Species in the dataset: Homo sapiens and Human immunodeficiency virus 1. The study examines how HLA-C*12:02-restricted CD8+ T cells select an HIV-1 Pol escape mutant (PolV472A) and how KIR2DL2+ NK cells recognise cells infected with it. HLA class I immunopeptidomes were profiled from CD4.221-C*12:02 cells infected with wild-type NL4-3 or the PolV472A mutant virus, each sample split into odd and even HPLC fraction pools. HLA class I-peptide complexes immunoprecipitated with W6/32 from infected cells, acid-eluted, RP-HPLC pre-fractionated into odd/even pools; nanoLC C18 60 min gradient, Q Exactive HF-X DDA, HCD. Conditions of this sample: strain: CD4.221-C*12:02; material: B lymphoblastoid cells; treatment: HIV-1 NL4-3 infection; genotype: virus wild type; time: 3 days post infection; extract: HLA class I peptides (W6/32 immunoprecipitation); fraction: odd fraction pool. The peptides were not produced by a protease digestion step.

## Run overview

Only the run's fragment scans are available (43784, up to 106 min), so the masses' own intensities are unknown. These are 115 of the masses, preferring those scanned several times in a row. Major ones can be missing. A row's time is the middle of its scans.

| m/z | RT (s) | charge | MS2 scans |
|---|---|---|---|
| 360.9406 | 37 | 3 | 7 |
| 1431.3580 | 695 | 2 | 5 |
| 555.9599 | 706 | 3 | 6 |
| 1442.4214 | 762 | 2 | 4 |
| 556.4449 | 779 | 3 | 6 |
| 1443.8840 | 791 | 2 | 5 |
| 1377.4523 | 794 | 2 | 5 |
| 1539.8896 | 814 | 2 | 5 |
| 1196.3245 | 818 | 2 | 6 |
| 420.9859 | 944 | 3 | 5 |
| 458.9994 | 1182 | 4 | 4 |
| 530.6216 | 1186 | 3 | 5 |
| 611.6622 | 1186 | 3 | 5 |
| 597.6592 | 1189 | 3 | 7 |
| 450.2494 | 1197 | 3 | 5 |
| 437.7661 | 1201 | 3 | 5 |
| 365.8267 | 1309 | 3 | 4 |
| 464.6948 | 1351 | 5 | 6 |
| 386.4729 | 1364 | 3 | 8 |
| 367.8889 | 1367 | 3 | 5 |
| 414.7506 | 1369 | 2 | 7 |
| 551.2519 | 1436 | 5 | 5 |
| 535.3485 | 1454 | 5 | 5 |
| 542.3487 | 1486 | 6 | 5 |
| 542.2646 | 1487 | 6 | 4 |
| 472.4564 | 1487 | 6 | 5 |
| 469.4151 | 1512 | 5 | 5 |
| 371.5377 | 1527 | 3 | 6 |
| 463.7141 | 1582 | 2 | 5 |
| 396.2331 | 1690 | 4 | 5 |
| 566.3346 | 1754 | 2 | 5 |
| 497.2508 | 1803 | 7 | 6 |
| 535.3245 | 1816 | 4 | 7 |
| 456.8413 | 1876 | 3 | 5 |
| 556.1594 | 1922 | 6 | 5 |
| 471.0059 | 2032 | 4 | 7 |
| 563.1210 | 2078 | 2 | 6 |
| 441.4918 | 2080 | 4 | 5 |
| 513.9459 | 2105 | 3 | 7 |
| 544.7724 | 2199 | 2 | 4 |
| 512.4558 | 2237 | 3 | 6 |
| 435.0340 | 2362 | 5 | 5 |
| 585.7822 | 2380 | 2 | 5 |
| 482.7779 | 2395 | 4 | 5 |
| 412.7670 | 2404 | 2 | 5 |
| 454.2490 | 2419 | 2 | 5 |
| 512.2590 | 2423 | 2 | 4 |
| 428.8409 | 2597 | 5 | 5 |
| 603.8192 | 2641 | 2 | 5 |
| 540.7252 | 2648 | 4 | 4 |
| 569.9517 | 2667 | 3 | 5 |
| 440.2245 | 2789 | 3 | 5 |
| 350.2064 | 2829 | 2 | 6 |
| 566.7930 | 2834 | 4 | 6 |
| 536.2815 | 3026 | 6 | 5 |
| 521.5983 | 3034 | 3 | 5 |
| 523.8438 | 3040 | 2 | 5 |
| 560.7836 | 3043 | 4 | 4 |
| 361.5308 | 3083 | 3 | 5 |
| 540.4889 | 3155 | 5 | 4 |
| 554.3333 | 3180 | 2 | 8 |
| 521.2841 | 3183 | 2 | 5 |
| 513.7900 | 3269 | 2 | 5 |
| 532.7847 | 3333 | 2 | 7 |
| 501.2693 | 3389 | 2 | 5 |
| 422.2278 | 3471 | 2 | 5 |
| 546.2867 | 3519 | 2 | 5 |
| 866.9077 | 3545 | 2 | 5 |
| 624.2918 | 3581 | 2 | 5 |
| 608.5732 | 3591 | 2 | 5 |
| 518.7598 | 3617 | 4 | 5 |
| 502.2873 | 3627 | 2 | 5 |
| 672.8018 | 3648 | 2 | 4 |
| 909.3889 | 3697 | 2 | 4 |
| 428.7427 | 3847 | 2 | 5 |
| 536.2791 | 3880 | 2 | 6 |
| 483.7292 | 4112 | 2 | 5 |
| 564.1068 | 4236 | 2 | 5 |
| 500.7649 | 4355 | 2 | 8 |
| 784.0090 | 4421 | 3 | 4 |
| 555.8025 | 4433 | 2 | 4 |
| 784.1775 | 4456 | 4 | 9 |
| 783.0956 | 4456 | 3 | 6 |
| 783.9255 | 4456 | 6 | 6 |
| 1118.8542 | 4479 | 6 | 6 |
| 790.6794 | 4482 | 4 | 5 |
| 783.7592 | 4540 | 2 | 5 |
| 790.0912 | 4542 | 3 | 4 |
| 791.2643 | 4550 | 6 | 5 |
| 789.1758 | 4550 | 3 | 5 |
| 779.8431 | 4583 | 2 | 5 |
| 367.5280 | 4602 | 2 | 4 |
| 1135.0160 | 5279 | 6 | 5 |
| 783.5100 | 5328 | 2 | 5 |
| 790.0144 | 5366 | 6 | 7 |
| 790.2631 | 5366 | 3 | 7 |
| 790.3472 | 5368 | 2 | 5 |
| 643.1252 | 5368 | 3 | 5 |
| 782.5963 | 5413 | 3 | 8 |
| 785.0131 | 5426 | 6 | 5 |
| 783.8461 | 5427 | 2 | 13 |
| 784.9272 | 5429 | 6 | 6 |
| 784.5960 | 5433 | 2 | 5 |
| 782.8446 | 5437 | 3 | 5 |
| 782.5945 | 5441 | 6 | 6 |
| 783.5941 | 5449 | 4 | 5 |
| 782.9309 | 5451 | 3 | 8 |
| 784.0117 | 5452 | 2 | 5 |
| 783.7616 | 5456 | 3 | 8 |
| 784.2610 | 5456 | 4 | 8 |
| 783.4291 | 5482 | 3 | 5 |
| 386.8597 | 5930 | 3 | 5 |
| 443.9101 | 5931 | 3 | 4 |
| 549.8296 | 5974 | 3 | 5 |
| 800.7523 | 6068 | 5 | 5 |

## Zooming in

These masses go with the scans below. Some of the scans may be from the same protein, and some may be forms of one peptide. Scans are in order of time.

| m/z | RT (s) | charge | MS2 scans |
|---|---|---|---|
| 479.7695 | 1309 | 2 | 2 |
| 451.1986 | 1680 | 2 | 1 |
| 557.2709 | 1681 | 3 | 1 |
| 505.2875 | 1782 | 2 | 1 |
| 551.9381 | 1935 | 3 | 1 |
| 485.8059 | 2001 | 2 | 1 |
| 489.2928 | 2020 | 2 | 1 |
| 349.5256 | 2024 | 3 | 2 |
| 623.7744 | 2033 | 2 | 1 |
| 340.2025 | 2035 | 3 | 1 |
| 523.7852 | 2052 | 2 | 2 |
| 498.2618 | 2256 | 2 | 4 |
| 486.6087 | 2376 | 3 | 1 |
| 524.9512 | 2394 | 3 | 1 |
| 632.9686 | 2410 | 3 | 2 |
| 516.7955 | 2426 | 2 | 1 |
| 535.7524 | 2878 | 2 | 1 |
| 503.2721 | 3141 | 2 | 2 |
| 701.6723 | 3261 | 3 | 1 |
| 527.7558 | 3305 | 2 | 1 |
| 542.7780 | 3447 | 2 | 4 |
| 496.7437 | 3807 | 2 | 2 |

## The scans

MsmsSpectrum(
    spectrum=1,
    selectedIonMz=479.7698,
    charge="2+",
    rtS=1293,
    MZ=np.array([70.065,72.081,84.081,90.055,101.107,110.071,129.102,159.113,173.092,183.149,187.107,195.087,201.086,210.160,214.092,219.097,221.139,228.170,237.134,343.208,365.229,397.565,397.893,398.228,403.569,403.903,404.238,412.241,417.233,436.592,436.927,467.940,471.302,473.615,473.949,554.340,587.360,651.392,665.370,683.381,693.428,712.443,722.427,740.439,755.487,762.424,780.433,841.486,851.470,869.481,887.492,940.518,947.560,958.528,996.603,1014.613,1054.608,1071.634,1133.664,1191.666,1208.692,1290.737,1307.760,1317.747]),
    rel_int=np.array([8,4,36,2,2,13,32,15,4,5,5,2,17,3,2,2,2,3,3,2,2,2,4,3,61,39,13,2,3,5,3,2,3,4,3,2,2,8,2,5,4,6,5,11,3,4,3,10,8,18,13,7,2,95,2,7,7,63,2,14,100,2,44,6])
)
Peak labels:
ion	m/z
y1+	90.055
y2+	219.097
b2+	187.107
b3+	343.208
b4+	471.302
b7+	740.439
b8+	869.481
y2-H2O+	201.086
b6-H2O+	651.392
b7-H2O+	722.427
b8-H2O+	851.470
a2+	159.113
a7+	712.443
a8+	841.486
p+	958.528
P immonium	70.065
V immonium	72.081
K-NH3 immonium	84.081
K immonium	101.107
Interpretation: SVRKPTAEA
Estimated confidence: probable, 90%
Protein: Uncharacterized protein C15orf39 (C15orf39, Q6ZRI6)

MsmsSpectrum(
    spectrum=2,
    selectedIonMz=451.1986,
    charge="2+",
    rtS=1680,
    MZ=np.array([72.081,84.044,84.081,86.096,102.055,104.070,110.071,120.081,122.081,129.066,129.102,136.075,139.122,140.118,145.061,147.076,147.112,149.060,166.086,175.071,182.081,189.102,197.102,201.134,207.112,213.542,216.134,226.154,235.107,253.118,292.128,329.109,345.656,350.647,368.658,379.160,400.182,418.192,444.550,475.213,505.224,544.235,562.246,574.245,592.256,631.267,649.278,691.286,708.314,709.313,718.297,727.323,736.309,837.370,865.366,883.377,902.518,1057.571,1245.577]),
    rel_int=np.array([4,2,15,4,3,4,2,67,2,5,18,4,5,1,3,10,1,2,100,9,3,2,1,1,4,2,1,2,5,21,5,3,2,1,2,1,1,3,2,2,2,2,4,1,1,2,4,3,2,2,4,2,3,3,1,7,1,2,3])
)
Peak labels:
ion	m/z
y1+	166.086
y2+	253.118
y7+	727.323
b2+	175.071
b4+	418.192
b5+	505.224
b6+	592.256
b7+	649.278
b8+	736.309
b8++	368.658
y2-H2O+	235.107
y3-H2O+	292.128
y4-H2O+	379.160
y7-H2O+	709.313
b4-H2O+	400.182
b6-H2O+	574.245
b7-H2O+	631.267
b8-H2O+	718.297
a2+	147.076
a8+	708.314
internal-SG	145.061
internal-SK	216.134
K-NH3 immonium	84.081
F immonium	120.081
Interpretation: SSKDSSGSF
Estimated confidence: confident, 99%
Protein: Uncharacterized protein C15orf39 (C15orf39, Q6ZRI6)

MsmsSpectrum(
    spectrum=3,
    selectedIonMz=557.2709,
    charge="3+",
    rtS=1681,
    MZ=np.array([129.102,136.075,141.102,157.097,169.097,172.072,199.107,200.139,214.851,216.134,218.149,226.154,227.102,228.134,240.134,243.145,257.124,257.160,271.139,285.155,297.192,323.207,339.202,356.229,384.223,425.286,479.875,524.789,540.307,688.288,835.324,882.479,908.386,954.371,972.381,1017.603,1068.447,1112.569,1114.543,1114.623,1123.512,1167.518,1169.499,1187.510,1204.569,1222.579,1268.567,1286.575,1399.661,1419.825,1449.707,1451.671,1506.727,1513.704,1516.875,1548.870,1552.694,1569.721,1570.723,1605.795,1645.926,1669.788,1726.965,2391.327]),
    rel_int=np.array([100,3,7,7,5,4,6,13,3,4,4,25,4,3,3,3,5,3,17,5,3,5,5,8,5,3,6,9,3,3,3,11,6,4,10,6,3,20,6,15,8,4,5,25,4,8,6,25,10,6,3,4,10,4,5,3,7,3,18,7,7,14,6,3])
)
Peak labels:
ion	m/z
y2+	257.124
y6+	688.288
y7+	835.324
y8+	972.381
y10+	1187.510
y11+	1286.575
y12+	1399.661
y13+	1513.704
y14+	1570.723
b2+	157.097
b3+	271.139
b4+	384.223
y8-CH4SO+	908.386
y8-H2O+	954.371
y10-CH4SO+	1123.512
y10-H2O+	1169.499
y11-CH4SO+	1222.579
y11-H2O+	1268.567
y13-CH4SO+	1449.707
y14-CH4SO+	1506.727
a2+	129.102
a3+	243.145
a4+	356.229
p+	1669.788
internal-GN	172.072
internal-NL-CO	200.139
internal-SK	216.134
internal-NL	228.134
internal-GNL	285.155
Interpretation: VGNLVSKHM(ox)NETSHT
Estimated confidence: confident, 99%
Protein: BDNF/NT-3 growth factors receptor (NTRK2, Q16620)

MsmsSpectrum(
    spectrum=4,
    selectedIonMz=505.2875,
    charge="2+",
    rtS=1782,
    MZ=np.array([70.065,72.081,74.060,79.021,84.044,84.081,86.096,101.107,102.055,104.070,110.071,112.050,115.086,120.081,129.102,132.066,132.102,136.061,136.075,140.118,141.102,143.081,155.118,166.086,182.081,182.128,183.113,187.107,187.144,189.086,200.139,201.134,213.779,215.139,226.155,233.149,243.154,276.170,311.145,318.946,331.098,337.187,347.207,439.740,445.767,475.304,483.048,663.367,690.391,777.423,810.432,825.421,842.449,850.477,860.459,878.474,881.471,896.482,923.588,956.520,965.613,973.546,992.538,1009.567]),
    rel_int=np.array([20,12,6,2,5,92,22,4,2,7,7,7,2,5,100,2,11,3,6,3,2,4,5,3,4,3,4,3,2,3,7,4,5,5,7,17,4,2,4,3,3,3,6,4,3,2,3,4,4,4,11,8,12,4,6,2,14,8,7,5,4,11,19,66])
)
Peak labels:
ion	m/z
y1+	132.102
y2+	233.149
y6+	663.367
y7+	810.432
y8+	881.471
b2+	200.139
b3+	347.207
b4+	475.304
b6+	690.391
b7+	777.423
b8+	878.474
b8++	439.740
y2-H2O+	215.139
b2-H2O+	182.128
b2-NH3+	183.113
b6-NH3++	337.187
b8-H2O+	860.459
a1+	101.107
a8+	850.477
p+	1009.567
T immonium	74.060
Q-NH3 immonium	84.044
K-NH3 immonium	84.081
L/I immonium	86.096
F immonium	120.081
Interpretation: KAFKQSSTL
Estimated confidence: probable, 95%
Protein: Zinc finger protein 92 (ZNF92, Q03936) (or a close relative)

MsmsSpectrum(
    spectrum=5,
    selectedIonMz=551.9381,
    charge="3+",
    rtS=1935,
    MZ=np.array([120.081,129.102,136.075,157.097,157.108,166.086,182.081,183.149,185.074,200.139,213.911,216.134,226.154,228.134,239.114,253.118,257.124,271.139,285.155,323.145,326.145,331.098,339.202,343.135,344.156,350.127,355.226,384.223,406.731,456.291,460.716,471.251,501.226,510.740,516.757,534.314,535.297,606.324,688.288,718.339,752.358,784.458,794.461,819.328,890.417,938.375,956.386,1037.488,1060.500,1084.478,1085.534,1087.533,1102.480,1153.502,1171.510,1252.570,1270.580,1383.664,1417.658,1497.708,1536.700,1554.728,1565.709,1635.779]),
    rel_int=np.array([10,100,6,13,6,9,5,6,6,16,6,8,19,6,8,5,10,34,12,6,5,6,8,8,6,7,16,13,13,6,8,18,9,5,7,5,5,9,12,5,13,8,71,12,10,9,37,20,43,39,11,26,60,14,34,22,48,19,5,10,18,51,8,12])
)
Against scan 3, this peptide measures about 16.00 Da lighter. The peaks in common include scan 3's b2+, b3+, b4+, y2+ and y6+. Moved by the same mass: that scan's y7+ to 819.328, y8+ to 956.386, y10+ to 1171.510, y11+ to 1270.580, y12+ to 1383.664.
Peak labels:
ion	m/z
y2+	257.124
y3+	344.156
y6+	688.288
y7+	819.328
y8+	956.386
y9+	1084.478
y10+	1171.510
y11+	1270.580
y12+	1383.664
y13+	1497.708
y14+	1554.728
b2+	157.097
b3+	271.139
b4+	384.223
y2-H2O+	239.114
y3-H2O+	326.145
y8-H2O+	938.375
y10-H2O+	1153.502
y11-H2O+	1252.570
a2+	129.102
internal-NL-CO	200.139
internal-SK	216.134
internal-NL	228.134
internal-GNL	285.155
Interpretation: VGNLVSKHMNETSHT
Estimated confidence: confident, 99%
Protein: BDNF/NT-3 growth factors receptor (NTRK2, Q16620)

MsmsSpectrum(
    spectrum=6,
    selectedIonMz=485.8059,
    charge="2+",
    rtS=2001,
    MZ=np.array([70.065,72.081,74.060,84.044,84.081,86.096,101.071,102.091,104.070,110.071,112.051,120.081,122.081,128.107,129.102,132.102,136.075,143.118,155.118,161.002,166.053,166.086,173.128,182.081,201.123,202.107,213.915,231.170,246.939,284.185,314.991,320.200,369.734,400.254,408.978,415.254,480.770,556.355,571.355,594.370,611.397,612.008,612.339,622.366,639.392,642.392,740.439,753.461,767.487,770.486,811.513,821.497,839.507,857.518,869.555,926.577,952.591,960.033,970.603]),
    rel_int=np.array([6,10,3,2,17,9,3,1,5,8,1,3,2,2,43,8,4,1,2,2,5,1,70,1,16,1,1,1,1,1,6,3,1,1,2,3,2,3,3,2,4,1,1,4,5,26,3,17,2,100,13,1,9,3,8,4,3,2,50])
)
Peak labels:
ion	m/z
y1+	132.102
y2+	231.170
y4+	415.254
y5+	571.355
y6+	642.392
y7+	770.486
y8+	869.555
b2+	201.123
b4+	400.254
b5+	556.355
b7+	740.439
b8+	839.507
y7-NH3+	753.461
b8-H2O+	821.497
a1+	74.060
a2+	173.128
a8+	811.513
p+	970.603
P immonium	70.065
V immonium	72.081
K-NH3 immonium	84.081
L/I immonium	86.096
Interpretation: TVKARPSVL
Estimated confidence: confident, 99%
Protein: RNA cytidine acetyltransferase (NAT10, Q9H0A0)

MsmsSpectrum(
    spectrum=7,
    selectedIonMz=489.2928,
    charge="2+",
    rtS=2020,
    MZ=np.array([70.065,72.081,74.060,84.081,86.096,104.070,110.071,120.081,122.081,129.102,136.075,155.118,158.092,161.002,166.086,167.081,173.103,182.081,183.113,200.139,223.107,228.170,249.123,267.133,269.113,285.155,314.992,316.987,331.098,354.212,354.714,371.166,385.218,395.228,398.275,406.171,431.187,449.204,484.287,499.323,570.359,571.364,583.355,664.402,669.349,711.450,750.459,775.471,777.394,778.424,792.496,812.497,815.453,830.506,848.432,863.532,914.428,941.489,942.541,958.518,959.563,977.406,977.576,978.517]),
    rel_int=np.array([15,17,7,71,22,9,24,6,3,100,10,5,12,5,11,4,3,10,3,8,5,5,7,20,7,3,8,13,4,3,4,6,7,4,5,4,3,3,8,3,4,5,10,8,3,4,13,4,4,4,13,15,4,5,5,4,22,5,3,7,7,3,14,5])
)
Peak labels:
ion	m/z
y1+	166.086
y2+	267.133
y3+	395.228
y6+	664.402
y7+	792.496
y8+	863.532
b4+	385.218
b5+	484.287
b6+	583.355
b7+	711.450
b8+	812.497
y2-H2O+	249.123
y7-NH3+	775.471
a2+	158.092
p+	977.576
internal-KAVV	398.275
V immonium	72.081
T immonium	74.060
K-NH3 immonium	84.081
F immonium	120.081
Interpretation: NAKAVVKTF
Estimated confidence: confident, 99%
Protein: CD81 antigen (CD81, P60033)

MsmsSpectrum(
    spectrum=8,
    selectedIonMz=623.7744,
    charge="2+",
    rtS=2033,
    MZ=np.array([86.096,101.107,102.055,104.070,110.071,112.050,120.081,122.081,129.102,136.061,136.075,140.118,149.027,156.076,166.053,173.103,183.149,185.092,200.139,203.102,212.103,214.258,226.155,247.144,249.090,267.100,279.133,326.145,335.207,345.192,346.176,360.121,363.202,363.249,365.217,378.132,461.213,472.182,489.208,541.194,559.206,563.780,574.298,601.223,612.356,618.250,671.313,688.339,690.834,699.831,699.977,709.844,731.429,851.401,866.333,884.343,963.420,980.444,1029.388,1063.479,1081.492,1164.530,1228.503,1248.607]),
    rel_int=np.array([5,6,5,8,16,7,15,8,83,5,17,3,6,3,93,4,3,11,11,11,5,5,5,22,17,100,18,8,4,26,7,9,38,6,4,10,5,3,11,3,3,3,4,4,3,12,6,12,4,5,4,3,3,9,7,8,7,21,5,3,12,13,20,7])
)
Peak labels:
ion	m/z
y1+	166.053
y2+	267.100
y4+	559.206
y7+	884.343
b2+	200.139
b3+	363.202
b5+	574.298
b6+	688.339
b7+	851.401
b8+	980.444
b9+	1081.492
y2-CH4SO+	203.102
y2-H2O+	249.090
y3-H2O+	378.132
y4-H2O+	541.194
y7-H2O+	866.333
y8-H2O+	1029.388
b3-H2O+	345.192
b3-NH3+	346.176
b6-NH3+	671.313
b8-NH3+	963.420
b9-H2O+	1063.479
a1+	101.107
a3+	335.207
internal-PN	212.103
internal-PNN	326.145
internal-YPNN	489.208
internal-PNNYE	618.250
E immonium	102.055
Y immonium	136.075
Interpretation: KAYPNNYETM(ox)
Estimated confidence: confident, 99%
Protein: RNA polymerase-associated protein CTR9 homolog (CTR9, Q6PD62)

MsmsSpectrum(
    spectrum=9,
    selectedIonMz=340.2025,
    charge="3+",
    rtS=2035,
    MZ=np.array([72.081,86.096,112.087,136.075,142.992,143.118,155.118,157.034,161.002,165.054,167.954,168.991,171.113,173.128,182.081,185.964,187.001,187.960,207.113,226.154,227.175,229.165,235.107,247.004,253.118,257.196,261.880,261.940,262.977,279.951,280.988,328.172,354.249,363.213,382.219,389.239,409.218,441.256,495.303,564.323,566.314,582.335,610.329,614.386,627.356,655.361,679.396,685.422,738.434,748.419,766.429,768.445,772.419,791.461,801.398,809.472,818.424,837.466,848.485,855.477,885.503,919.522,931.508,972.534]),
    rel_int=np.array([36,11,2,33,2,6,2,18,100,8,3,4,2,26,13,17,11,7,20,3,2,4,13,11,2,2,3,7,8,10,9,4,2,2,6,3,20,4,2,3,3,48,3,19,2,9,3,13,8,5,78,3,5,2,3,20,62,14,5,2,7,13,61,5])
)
Peak labels:
ion	m/z
y3+	389.239
y5+	614.386
y6+	685.422
y7+	848.485
y8+	919.522
b2+	171.113
a2+	143.118
V immonium	72.081
L/I immonium	86.096
Y immonium	136.075
Interpretation: VAYAPKKEL
Estimated confidence: confident, 99%
Protein: DNA repair protein RAD51 homolog 1 (RAD51, Q06609)

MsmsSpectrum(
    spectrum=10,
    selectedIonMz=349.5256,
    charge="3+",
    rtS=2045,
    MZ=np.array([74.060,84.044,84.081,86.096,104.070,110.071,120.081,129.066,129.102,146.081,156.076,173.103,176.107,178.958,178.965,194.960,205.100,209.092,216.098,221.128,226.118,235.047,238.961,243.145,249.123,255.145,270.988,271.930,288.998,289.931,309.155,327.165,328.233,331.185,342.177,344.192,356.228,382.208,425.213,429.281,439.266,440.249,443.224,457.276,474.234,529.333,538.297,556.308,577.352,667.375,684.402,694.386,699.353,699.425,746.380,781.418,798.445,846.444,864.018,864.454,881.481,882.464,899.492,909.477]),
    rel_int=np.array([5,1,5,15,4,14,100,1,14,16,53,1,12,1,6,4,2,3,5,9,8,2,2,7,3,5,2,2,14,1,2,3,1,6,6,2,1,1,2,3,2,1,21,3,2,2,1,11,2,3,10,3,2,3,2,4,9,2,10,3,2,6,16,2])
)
Peak labels:
ion	m/z
y1+	156.076
y2+	255.145
y3+	342.177
y4+	443.224
y5+	556.308
y6+	684.402
y7+	798.445
y8+	899.492
b2+	249.123
y4-H2O+	425.213
y5-H2O+	538.297
y6-NH3+	667.375
y7-NH3+	781.418
y8-H2O+	881.481
y8-NH3+	882.464
b4-NH3+	474.234
b6-H2O++	344.192
a2+	221.128
internal-TN	216.098
internal-NK	243.145
internal-NKI	356.228
internal-TNKI	457.276
T immonium	74.060
K-NH3 immonium	84.081
L/I immonium	86.096
H immonium	110.071
F immonium	120.081
Interpretation: FTNKITSVH
Estimated confidence: confident, 99%
Protein: Elongator complex protein 2 (ELP2, Q6IA86)

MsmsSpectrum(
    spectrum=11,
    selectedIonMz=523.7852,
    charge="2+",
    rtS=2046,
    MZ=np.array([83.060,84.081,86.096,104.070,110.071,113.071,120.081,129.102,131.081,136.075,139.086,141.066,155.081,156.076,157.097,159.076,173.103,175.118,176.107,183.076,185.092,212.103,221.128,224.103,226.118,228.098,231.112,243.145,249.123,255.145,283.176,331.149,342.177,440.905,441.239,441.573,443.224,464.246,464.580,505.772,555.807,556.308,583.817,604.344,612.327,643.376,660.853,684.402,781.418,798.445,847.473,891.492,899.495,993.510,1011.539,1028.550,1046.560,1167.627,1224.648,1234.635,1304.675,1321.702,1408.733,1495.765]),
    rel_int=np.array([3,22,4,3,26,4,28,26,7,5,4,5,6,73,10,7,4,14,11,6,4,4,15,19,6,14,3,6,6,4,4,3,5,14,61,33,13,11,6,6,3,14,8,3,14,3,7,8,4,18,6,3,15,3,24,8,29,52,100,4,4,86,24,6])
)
Same neutral mass as scan 10, in a different charge state and at about the same time. The peaks in common include that scan's y1+, y2+, y3+, y4+, y5+, y6+, y7+ and y8+.
Peak labels:
ion	m/z
y1+	156.076
y2+	255.145
y3+	342.177
y4+	443.224
y5+	556.308
y6+	684.402
y7+	798.445
y8+	899.495
b2+	249.123
b5+	604.344
b8+	891.492
y7-NH3+	781.418
b2-H2O+	231.112
a2+	221.128
p+	1046.560
K-NH3 immonium	84.081
L/I immonium	86.096
H immonium	110.071
F immonium	120.081
Interpretation: FTNKITSVH
Estimated confidence: confident, 99%
Protein: Elongator complex protein 2 (ELP2, Q6IA86)

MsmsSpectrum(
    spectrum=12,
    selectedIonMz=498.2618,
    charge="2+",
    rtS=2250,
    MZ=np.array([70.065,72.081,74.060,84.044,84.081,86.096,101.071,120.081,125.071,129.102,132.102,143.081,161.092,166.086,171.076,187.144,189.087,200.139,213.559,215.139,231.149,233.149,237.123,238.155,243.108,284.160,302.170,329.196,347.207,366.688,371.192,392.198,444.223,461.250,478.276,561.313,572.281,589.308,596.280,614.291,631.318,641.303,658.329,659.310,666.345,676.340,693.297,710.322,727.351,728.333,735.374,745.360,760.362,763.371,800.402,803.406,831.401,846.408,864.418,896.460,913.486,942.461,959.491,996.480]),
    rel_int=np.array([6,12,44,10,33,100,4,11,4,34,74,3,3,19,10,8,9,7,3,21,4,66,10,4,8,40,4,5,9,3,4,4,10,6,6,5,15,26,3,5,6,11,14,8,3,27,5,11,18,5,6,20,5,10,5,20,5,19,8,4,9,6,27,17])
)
Peak labels:
ion	m/z
y1+	132.102
y2+	233.149
b2+	200.139
b3+	347.207
b4+	461.250
b5+	589.308
b6+	676.340
b7+	763.371
b8+	864.418
y2-H2O+	215.139
y3-H2O+	302.170
b3-H2O+	329.196
b4-NH3+	444.223
b5-NH3+	572.281
b6-H2O+	658.329
b6-NH3+	659.310
b7-H2O+	745.360
b8-H2O+	846.408
a5+	561.313
a7+	735.374
internal-ST-CO	161.092
internal-ST-H2O	171.076
internal-ST	189.087
internal-NQ	243.108
T immonium	74.060
Q-NH3 immonium	84.044
K-NH3 immonium	84.081
L/I immonium	86.096
Q immonium	101.071
F immonium	120.081
Interpretation: KAFNQSSTL
Estimated confidence: confident, 99%
Protein: Zinc finger protein 92 (ZNF92, Q03936) (or a close relative)

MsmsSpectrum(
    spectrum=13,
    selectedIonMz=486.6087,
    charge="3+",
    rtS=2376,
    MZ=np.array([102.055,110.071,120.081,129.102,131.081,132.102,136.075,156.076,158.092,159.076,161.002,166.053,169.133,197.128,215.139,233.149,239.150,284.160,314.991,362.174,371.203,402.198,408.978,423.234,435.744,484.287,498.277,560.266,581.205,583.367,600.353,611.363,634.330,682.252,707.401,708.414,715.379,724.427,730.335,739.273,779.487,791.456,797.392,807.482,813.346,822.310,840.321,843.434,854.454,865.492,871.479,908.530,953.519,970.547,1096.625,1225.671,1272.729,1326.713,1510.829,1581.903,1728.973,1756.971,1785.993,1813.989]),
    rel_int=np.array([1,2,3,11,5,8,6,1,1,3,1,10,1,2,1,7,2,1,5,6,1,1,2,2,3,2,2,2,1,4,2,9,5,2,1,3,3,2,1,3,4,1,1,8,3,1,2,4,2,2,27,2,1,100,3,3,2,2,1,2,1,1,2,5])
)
Peak labels:
ion	m/z
y1+	132.102
y2+	233.149
y11+	1272.729
b5+	484.287
b10+	1096.625
b11+	1225.671
b12+	1326.713
y2-H2O+	215.139
a2+	158.092
E immonium	102.055
H immonium	110.071
F immonium	120.081
Interpretation: NAKAVVKTFHETL
Estimated confidence: probable, 90%
Protein: CD81 antigen (CD81, P60033)

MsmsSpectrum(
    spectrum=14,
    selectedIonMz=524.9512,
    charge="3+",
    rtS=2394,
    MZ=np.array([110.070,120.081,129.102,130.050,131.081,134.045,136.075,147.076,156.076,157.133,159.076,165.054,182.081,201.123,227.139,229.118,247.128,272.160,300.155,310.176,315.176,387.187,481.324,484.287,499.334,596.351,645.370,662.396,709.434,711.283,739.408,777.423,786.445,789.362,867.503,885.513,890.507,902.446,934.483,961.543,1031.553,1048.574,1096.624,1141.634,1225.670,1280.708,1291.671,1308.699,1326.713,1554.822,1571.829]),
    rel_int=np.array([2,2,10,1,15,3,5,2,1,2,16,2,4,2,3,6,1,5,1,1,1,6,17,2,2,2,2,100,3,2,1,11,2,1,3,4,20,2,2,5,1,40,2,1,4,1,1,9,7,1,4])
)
Against scan 13, this peptide measures about 115.03 Da heavier. Recurring here: that scan's b5+, b10+, b11+ and b12+. Shifted by that mass: scan 13's y1+ to 247.128 (y2+ here).
Peak labels:
ion	m/z
y1+	134.045
y2+	247.128
b5+	484.287
b10+	1096.624
b11+	1225.670
b12+	1326.713
y2-H2O+	229.118
b12-H2O+	1308.699
H immonium	110.070
F immonium	120.081
Interpretation: NAKAVVKTFHETLD
Estimated confidence: probable, 90%
Protein: CD81 antigen (CD81, P60033)
Probably co-isolated: SAIDPRVKY (2+), giving b2+ 159.076, y1+ 182.081, b3+ 272.160, y2+ 310.176, b4+ 387.187, y5+ 662.396, b7+ 739.408, y6+ 777.423, b8+ 867.503, y7+ 890.507, y8+ 961.543

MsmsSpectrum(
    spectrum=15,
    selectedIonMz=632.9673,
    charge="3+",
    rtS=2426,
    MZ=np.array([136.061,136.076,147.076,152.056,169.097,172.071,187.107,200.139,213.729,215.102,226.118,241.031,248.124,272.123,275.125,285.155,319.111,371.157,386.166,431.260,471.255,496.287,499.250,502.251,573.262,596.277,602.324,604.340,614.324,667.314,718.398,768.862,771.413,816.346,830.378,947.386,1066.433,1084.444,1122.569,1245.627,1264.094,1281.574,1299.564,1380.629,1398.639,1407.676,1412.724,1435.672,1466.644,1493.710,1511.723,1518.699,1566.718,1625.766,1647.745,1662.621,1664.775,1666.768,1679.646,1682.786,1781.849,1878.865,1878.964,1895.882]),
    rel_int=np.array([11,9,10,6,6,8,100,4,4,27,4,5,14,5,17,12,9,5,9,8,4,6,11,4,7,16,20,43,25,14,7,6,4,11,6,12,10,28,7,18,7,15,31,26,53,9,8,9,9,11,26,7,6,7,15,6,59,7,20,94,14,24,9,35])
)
Peak labels:
ion	m/z
y1+	147.076
y2+	248.124
y5+	573.262
y7+	816.346
y8+	947.386
y9+	1084.444
y11+	1299.564
y12+	1398.639
y13+	1511.723
y14+	1625.766
y15+	1682.786
y16+	1781.849
b2+	215.102
b3+	272.123
b4+	386.166
b5+	499.250
y9-H2O+	1066.433
y12-H2O+	1380.629
y13-H2O+	1493.710
y15-H2O+	1664.775
b13-H2O+	1407.676
a2+	187.107
a5+	471.255
internal-GN	172.071
internal-GNL	285.155
Interpretation: DVGNLVSKHMNETSHTQ
Estimated confidence: confident, 99%
Protein: BDNF/NT-3 growth factors receptor (NTRK2, Q16620)

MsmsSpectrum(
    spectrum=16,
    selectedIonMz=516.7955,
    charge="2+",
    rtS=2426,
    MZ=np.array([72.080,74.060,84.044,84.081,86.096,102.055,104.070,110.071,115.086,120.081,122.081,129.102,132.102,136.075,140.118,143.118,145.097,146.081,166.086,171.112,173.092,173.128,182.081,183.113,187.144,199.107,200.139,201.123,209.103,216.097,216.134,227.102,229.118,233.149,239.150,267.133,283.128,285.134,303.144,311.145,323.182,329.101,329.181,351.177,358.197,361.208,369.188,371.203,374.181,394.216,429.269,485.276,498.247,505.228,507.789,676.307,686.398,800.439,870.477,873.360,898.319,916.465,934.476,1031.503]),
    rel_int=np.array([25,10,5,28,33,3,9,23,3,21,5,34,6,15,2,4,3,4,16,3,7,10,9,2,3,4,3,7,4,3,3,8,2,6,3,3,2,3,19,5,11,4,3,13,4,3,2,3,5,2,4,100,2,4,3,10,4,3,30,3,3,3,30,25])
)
Peak labels:
ion	m/z
y1+	132.102
y2+	233.149
b2+	216.134
b6+	686.398
b7+	800.439
y3-H2O+	329.181
b2-NH3+	199.107
p-H2O++	507.789
V immonium	72.080
T immonium	74.060
K-NH3 immonium	84.081
L/I immonium	86.096
Interpretation: KSKGWVNTL
Estimated confidence: likely, 75%
Protein: Insulin-degrading enzyme (IDE, P14735), if the peptide is right

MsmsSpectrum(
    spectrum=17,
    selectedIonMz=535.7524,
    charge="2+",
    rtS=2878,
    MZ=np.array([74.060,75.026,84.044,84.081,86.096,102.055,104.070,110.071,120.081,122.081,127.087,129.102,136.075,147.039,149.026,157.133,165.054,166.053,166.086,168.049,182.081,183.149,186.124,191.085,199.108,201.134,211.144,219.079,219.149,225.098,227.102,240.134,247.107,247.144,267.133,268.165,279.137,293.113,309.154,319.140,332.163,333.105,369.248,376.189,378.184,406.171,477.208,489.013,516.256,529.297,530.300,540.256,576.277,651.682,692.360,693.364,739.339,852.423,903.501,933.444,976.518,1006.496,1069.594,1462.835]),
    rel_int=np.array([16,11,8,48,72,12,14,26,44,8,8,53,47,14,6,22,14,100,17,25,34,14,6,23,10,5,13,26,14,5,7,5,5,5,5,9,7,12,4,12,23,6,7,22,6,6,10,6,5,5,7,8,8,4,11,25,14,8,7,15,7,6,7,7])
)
Peak labels:
ion	m/z
y1+	182.081
y2+	319.140
y3+	406.171
y4+	477.208
y5+	576.277
y6+	739.339
y7+	852.423
b2+	219.079
b3+	332.163
b3-CH4SO+	268.165
b5-CH4SO+	530.300
a2+	191.085
L/I immonium	86.096
H immonium	110.071
Y immonium	136.075
Interpretation: M(ox)ALYVASHY
Estimated confidence: confident, 99%
Protein: RNA cytidine acetyltransferase (NAT10, Q9H0A0)

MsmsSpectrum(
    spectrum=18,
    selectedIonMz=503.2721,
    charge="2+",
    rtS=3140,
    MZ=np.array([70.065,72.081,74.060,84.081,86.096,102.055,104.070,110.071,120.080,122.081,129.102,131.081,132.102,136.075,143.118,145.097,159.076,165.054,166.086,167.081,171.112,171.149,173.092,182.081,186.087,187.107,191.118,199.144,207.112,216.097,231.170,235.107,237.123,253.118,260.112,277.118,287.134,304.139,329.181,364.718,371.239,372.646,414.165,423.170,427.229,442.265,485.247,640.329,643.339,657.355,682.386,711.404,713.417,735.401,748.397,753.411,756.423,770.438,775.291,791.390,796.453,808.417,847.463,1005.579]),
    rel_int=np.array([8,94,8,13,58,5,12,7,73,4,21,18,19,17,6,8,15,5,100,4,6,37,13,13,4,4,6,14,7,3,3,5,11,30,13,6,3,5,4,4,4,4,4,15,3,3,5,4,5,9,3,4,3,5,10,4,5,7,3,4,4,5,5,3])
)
Peak labels:
ion	m/z
y1+	166.086
y6+	748.397
y7+	847.463
b2+	159.076
y2-H2O+	277.118
a2+	131.081
internal-AV-CO	143.118
internal-AV	171.112
internal-VS	187.107
P immonium	70.065
V immonium	72.081
L/I immonium	86.096
E immonium	102.055
F immonium	120.080
Interpretation: SAVSRPLEF
Estimated confidence: probable, 95%
Protein: Lipopolysaccharide-responsive and beige-like anchor protein (LRBA, P50851)

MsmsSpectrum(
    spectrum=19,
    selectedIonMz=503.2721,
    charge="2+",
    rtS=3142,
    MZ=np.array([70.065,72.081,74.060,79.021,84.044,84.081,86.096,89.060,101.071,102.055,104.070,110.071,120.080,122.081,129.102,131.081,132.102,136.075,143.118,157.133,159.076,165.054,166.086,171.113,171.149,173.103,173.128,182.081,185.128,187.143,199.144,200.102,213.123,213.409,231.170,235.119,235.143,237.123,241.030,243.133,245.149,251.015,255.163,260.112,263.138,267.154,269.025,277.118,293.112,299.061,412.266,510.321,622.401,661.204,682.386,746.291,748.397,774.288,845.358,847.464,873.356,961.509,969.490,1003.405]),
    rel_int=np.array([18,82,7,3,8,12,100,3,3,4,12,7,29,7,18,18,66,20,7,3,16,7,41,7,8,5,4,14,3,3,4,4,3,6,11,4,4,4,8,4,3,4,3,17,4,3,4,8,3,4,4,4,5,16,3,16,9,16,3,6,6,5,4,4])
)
The same precursor as scan 18 and at about the same time. Recurring here: scan 18's b2+, y1+, y6+ and y7+.
Peak labels:
ion	m/z
y1+	166.086
y6+	748.397
y7+	847.464
b2+	159.076
y2-H2O+	277.118
a2+	131.081
internal-AV-CO	143.118
internal-AV	171.113
internal-LE	243.133
P immonium	70.065
V immonium	72.081
E-H2O immonium	84.044
L/I immonium	86.096
E immonium	102.055
F immonium	120.080
Interpretation: SAVSRPLEF
Estimated confidence: probable, 85%
Protein: Lipopolysaccharide-responsive and beige-like anchor protein (LRBA, P50851)

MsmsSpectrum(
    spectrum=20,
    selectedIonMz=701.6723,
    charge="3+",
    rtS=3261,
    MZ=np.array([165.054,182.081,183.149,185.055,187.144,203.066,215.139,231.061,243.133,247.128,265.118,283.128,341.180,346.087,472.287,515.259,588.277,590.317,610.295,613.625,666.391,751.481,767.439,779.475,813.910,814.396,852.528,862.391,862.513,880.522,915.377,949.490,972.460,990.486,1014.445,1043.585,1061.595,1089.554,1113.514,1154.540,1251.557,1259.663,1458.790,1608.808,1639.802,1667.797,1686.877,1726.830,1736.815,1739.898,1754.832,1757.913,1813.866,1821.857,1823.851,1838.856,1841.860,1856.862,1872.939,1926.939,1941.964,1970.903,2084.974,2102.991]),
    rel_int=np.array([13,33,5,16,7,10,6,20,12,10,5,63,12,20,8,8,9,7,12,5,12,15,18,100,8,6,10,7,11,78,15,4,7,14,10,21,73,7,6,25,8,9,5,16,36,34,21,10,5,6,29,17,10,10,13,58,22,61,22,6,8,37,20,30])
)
Relative to scan 14, the neutral mass is about 530.16 Da heavier. The peaks in common include that scan's y2+. Moved by the same mass: scan 14's b5+ to 1014.445 (b10+ here), b12+ to 1856.862 (b17+ here).
Peak labels:
ion	m/z
y2+	247.128
y7+	862.391
y8+	990.486
y9+	1089.554
y11+	1259.663
y13+	1458.790
y15+	1686.877
y16+	1757.913
y17+	1872.939
b2+	231.061
b3+	346.087
b9+	915.377
b10+	1014.445
b11+	1113.514
b17+	1856.862
y16-H2O+	1739.898
b17-H2O+	1838.856
a2+	203.066
p+	2102.991
Interpretation: DDDANNAKAVVKTFHETLD
Estimated confidence: confident, 99%
Protein: CD81 antigen (CD81, P60033)

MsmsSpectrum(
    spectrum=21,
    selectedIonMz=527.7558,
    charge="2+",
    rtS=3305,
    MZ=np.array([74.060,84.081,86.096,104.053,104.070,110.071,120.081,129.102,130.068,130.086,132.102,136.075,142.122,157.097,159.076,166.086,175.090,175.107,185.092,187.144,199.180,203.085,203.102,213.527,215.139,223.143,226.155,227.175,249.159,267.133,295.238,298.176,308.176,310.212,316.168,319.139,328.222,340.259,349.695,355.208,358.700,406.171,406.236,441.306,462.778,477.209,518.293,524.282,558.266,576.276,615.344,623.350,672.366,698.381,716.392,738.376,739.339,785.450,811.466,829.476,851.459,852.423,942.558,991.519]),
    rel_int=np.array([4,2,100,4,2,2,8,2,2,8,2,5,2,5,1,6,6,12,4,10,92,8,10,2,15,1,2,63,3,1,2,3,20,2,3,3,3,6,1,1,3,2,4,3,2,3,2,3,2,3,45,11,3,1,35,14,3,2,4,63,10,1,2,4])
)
Relative to scan 17, this peptide measures about 15.99 Da lighter. Shared peaks include scan 17's y2+, y3+, y4+, y5+, y6+ and y7+. Shifted by that mass: scan 17's b2+ to 203.085, b3+ to 316.168.
Peak labels:
ion	m/z
y2+	319.139
y3+	406.171
y4+	477.209
y5+	576.276
y6+	739.339
y7+	852.423
b2+	203.085
b3+	316.168
y5-H2O+	558.266
a2+	175.090
L/I immonium	86.096
M immonium	104.053
H immonium	110.071
Y immonium	136.075
Interpretation: MALYVASHY
Estimated confidence: confident, 99%
Protein: RNA cytidine acetyltransferase (NAT10, Q9H0A0)
Probably co-isolated: TTIDVRTTF (2+), giving y1+ 166.086, b2+ 203.102, y2+ 267.133, y4+ 524.282, y5+ 623.350, y6+ 738.376, y7+ 851.459

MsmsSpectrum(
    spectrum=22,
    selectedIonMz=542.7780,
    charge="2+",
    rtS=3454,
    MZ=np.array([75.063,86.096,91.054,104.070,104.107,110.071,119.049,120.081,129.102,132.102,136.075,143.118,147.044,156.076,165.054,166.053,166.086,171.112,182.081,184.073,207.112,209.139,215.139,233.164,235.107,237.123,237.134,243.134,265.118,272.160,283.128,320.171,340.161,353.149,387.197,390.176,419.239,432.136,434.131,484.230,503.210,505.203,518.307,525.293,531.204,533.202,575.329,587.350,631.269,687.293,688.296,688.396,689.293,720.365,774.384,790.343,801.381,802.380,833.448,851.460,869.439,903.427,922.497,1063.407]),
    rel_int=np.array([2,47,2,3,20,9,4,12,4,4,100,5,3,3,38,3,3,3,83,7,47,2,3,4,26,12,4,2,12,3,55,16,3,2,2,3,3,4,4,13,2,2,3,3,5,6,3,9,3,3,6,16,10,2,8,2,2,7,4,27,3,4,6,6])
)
Peak labels:
ion	m/z
y1+	182.081
y3+	390.176
b2+	235.107
a2+	207.112
L/I immonium	86.096
H immonium	110.071
Y immonium	136.075
Interpretation: YAAYIIHAY
Estimated confidence: possible, 55%
Protein: Toll-like receptor 3 (TLR3, O15455), if the peptide is right

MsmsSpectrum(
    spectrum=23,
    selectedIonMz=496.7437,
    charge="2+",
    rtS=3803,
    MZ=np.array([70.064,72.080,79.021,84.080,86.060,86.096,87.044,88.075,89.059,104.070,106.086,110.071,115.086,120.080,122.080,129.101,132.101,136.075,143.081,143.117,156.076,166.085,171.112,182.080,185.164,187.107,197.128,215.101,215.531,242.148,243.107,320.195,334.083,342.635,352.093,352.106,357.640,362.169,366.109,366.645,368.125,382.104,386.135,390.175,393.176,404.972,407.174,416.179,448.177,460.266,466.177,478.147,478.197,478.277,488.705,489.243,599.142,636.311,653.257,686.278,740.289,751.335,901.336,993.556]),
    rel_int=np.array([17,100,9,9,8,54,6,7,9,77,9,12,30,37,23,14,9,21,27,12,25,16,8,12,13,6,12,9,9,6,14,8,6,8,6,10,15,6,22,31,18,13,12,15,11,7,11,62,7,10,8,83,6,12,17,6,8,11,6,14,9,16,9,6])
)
Peak labels:
ion	m/z
y1+	156.076
y2+	243.107
y3+	390.175
y4+	489.243
y5+	636.311
y6+	751.335
b2+	143.081
b3+	242.148
a2+	115.086
internal-VDF	362.169
V immonium	72.080
H immonium	110.071
F immonium	120.080
Interpretation: AAVDFVFSH
Estimated confidence: confident, 99%
Protein: Low-density lipoprotein receptor-related protein 6 (LRP6, O75581)

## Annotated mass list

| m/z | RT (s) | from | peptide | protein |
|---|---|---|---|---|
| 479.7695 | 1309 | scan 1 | SVRKPTAEA | C15orf39 |
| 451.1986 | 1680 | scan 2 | SSKDSSGSF | C15orf39 |
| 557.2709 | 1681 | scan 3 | VGNLVSKHM(ox)NETSHT | NTRK2 |
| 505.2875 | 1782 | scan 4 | KAFKQSSTL | ZNF92 (or a close relative) |
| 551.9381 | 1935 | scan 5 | VGNLVSKHMNETSHT | NTRK2 |
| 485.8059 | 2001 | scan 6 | TVKARPSVL | NAT10 |
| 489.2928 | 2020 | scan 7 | NAKAVVKTF | CD81 |
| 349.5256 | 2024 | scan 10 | FTNKITSVH | ELP2 |
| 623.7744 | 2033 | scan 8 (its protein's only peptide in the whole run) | KAYPNNYETM(ox) | CTR9 (rests on one peptide) |
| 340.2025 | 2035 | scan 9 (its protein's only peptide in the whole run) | VAYAPKKEL | RAD51 (rests on one peptide) |
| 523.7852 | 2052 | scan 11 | FTNKITSVH | ELP2 |
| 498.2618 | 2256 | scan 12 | KAFNQSSTL | ZNF92 (or a close relative) |
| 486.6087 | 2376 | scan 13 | NAKAVVKTFHETL | CD81 |
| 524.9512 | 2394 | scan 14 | NAKAVVKTFHETLD | CD81 |
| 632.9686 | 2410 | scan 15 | DVGNLVSKHMNETSHTQ | NTRK2 |
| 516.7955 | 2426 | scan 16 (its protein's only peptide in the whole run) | KSKGWVNTL (uncertain) | IDE, if the peptide is right (rests on one peptide) |
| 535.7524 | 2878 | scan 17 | M(ox)ALYVASHY | NAT10 |
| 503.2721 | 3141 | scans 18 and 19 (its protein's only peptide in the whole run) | SAVSRPLEF | LRBA (rests on one peptide) |
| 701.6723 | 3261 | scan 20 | DDDANNAKAVVKTFHETLD | CD81 |
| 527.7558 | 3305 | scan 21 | MALYVASHY | NAT10 |
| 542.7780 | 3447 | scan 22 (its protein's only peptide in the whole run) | YAAYIIHAY (uncertain) | TLR3, if the peptide is right (rests on one peptide) |
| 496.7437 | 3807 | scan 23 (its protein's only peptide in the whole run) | AAVDFVFSH | LRP6 (rests on one peptide) |

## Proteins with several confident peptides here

- Scans 1 and 2: 2 peptides of Uncharacterized protein C15orf39 (C15orf39, Q6ZRI6). These scans cover residues 199-207 and 577-585 of its 1047 residues.
- Scans 3, 5 and 15: 2 peptides of BDNF/NT-3 growth factors receptor (NTRK2, Q16620). These scans cover residues 231-247 of its 822 residues.
- Scans 4 and 12: 2 peptides of Zinc finger protein 92 (ZNF92, Q03936). These scans cover residues 376-384 and 404-412 of its 586 residues. Each could also come from a close relative.
- Scans 6, 17 and 21: 2 peptides of RNA cytidine acetyltransferase (NAT10, Q9H0A0). These scans cover residues 48-56 and 530-538 of its 1025 residues.
- Scans 7, 13, 14 and 20: 4 peptides of CD81 antigen (CD81, P60033). These scans cover residues 137-155 of its 236 residues.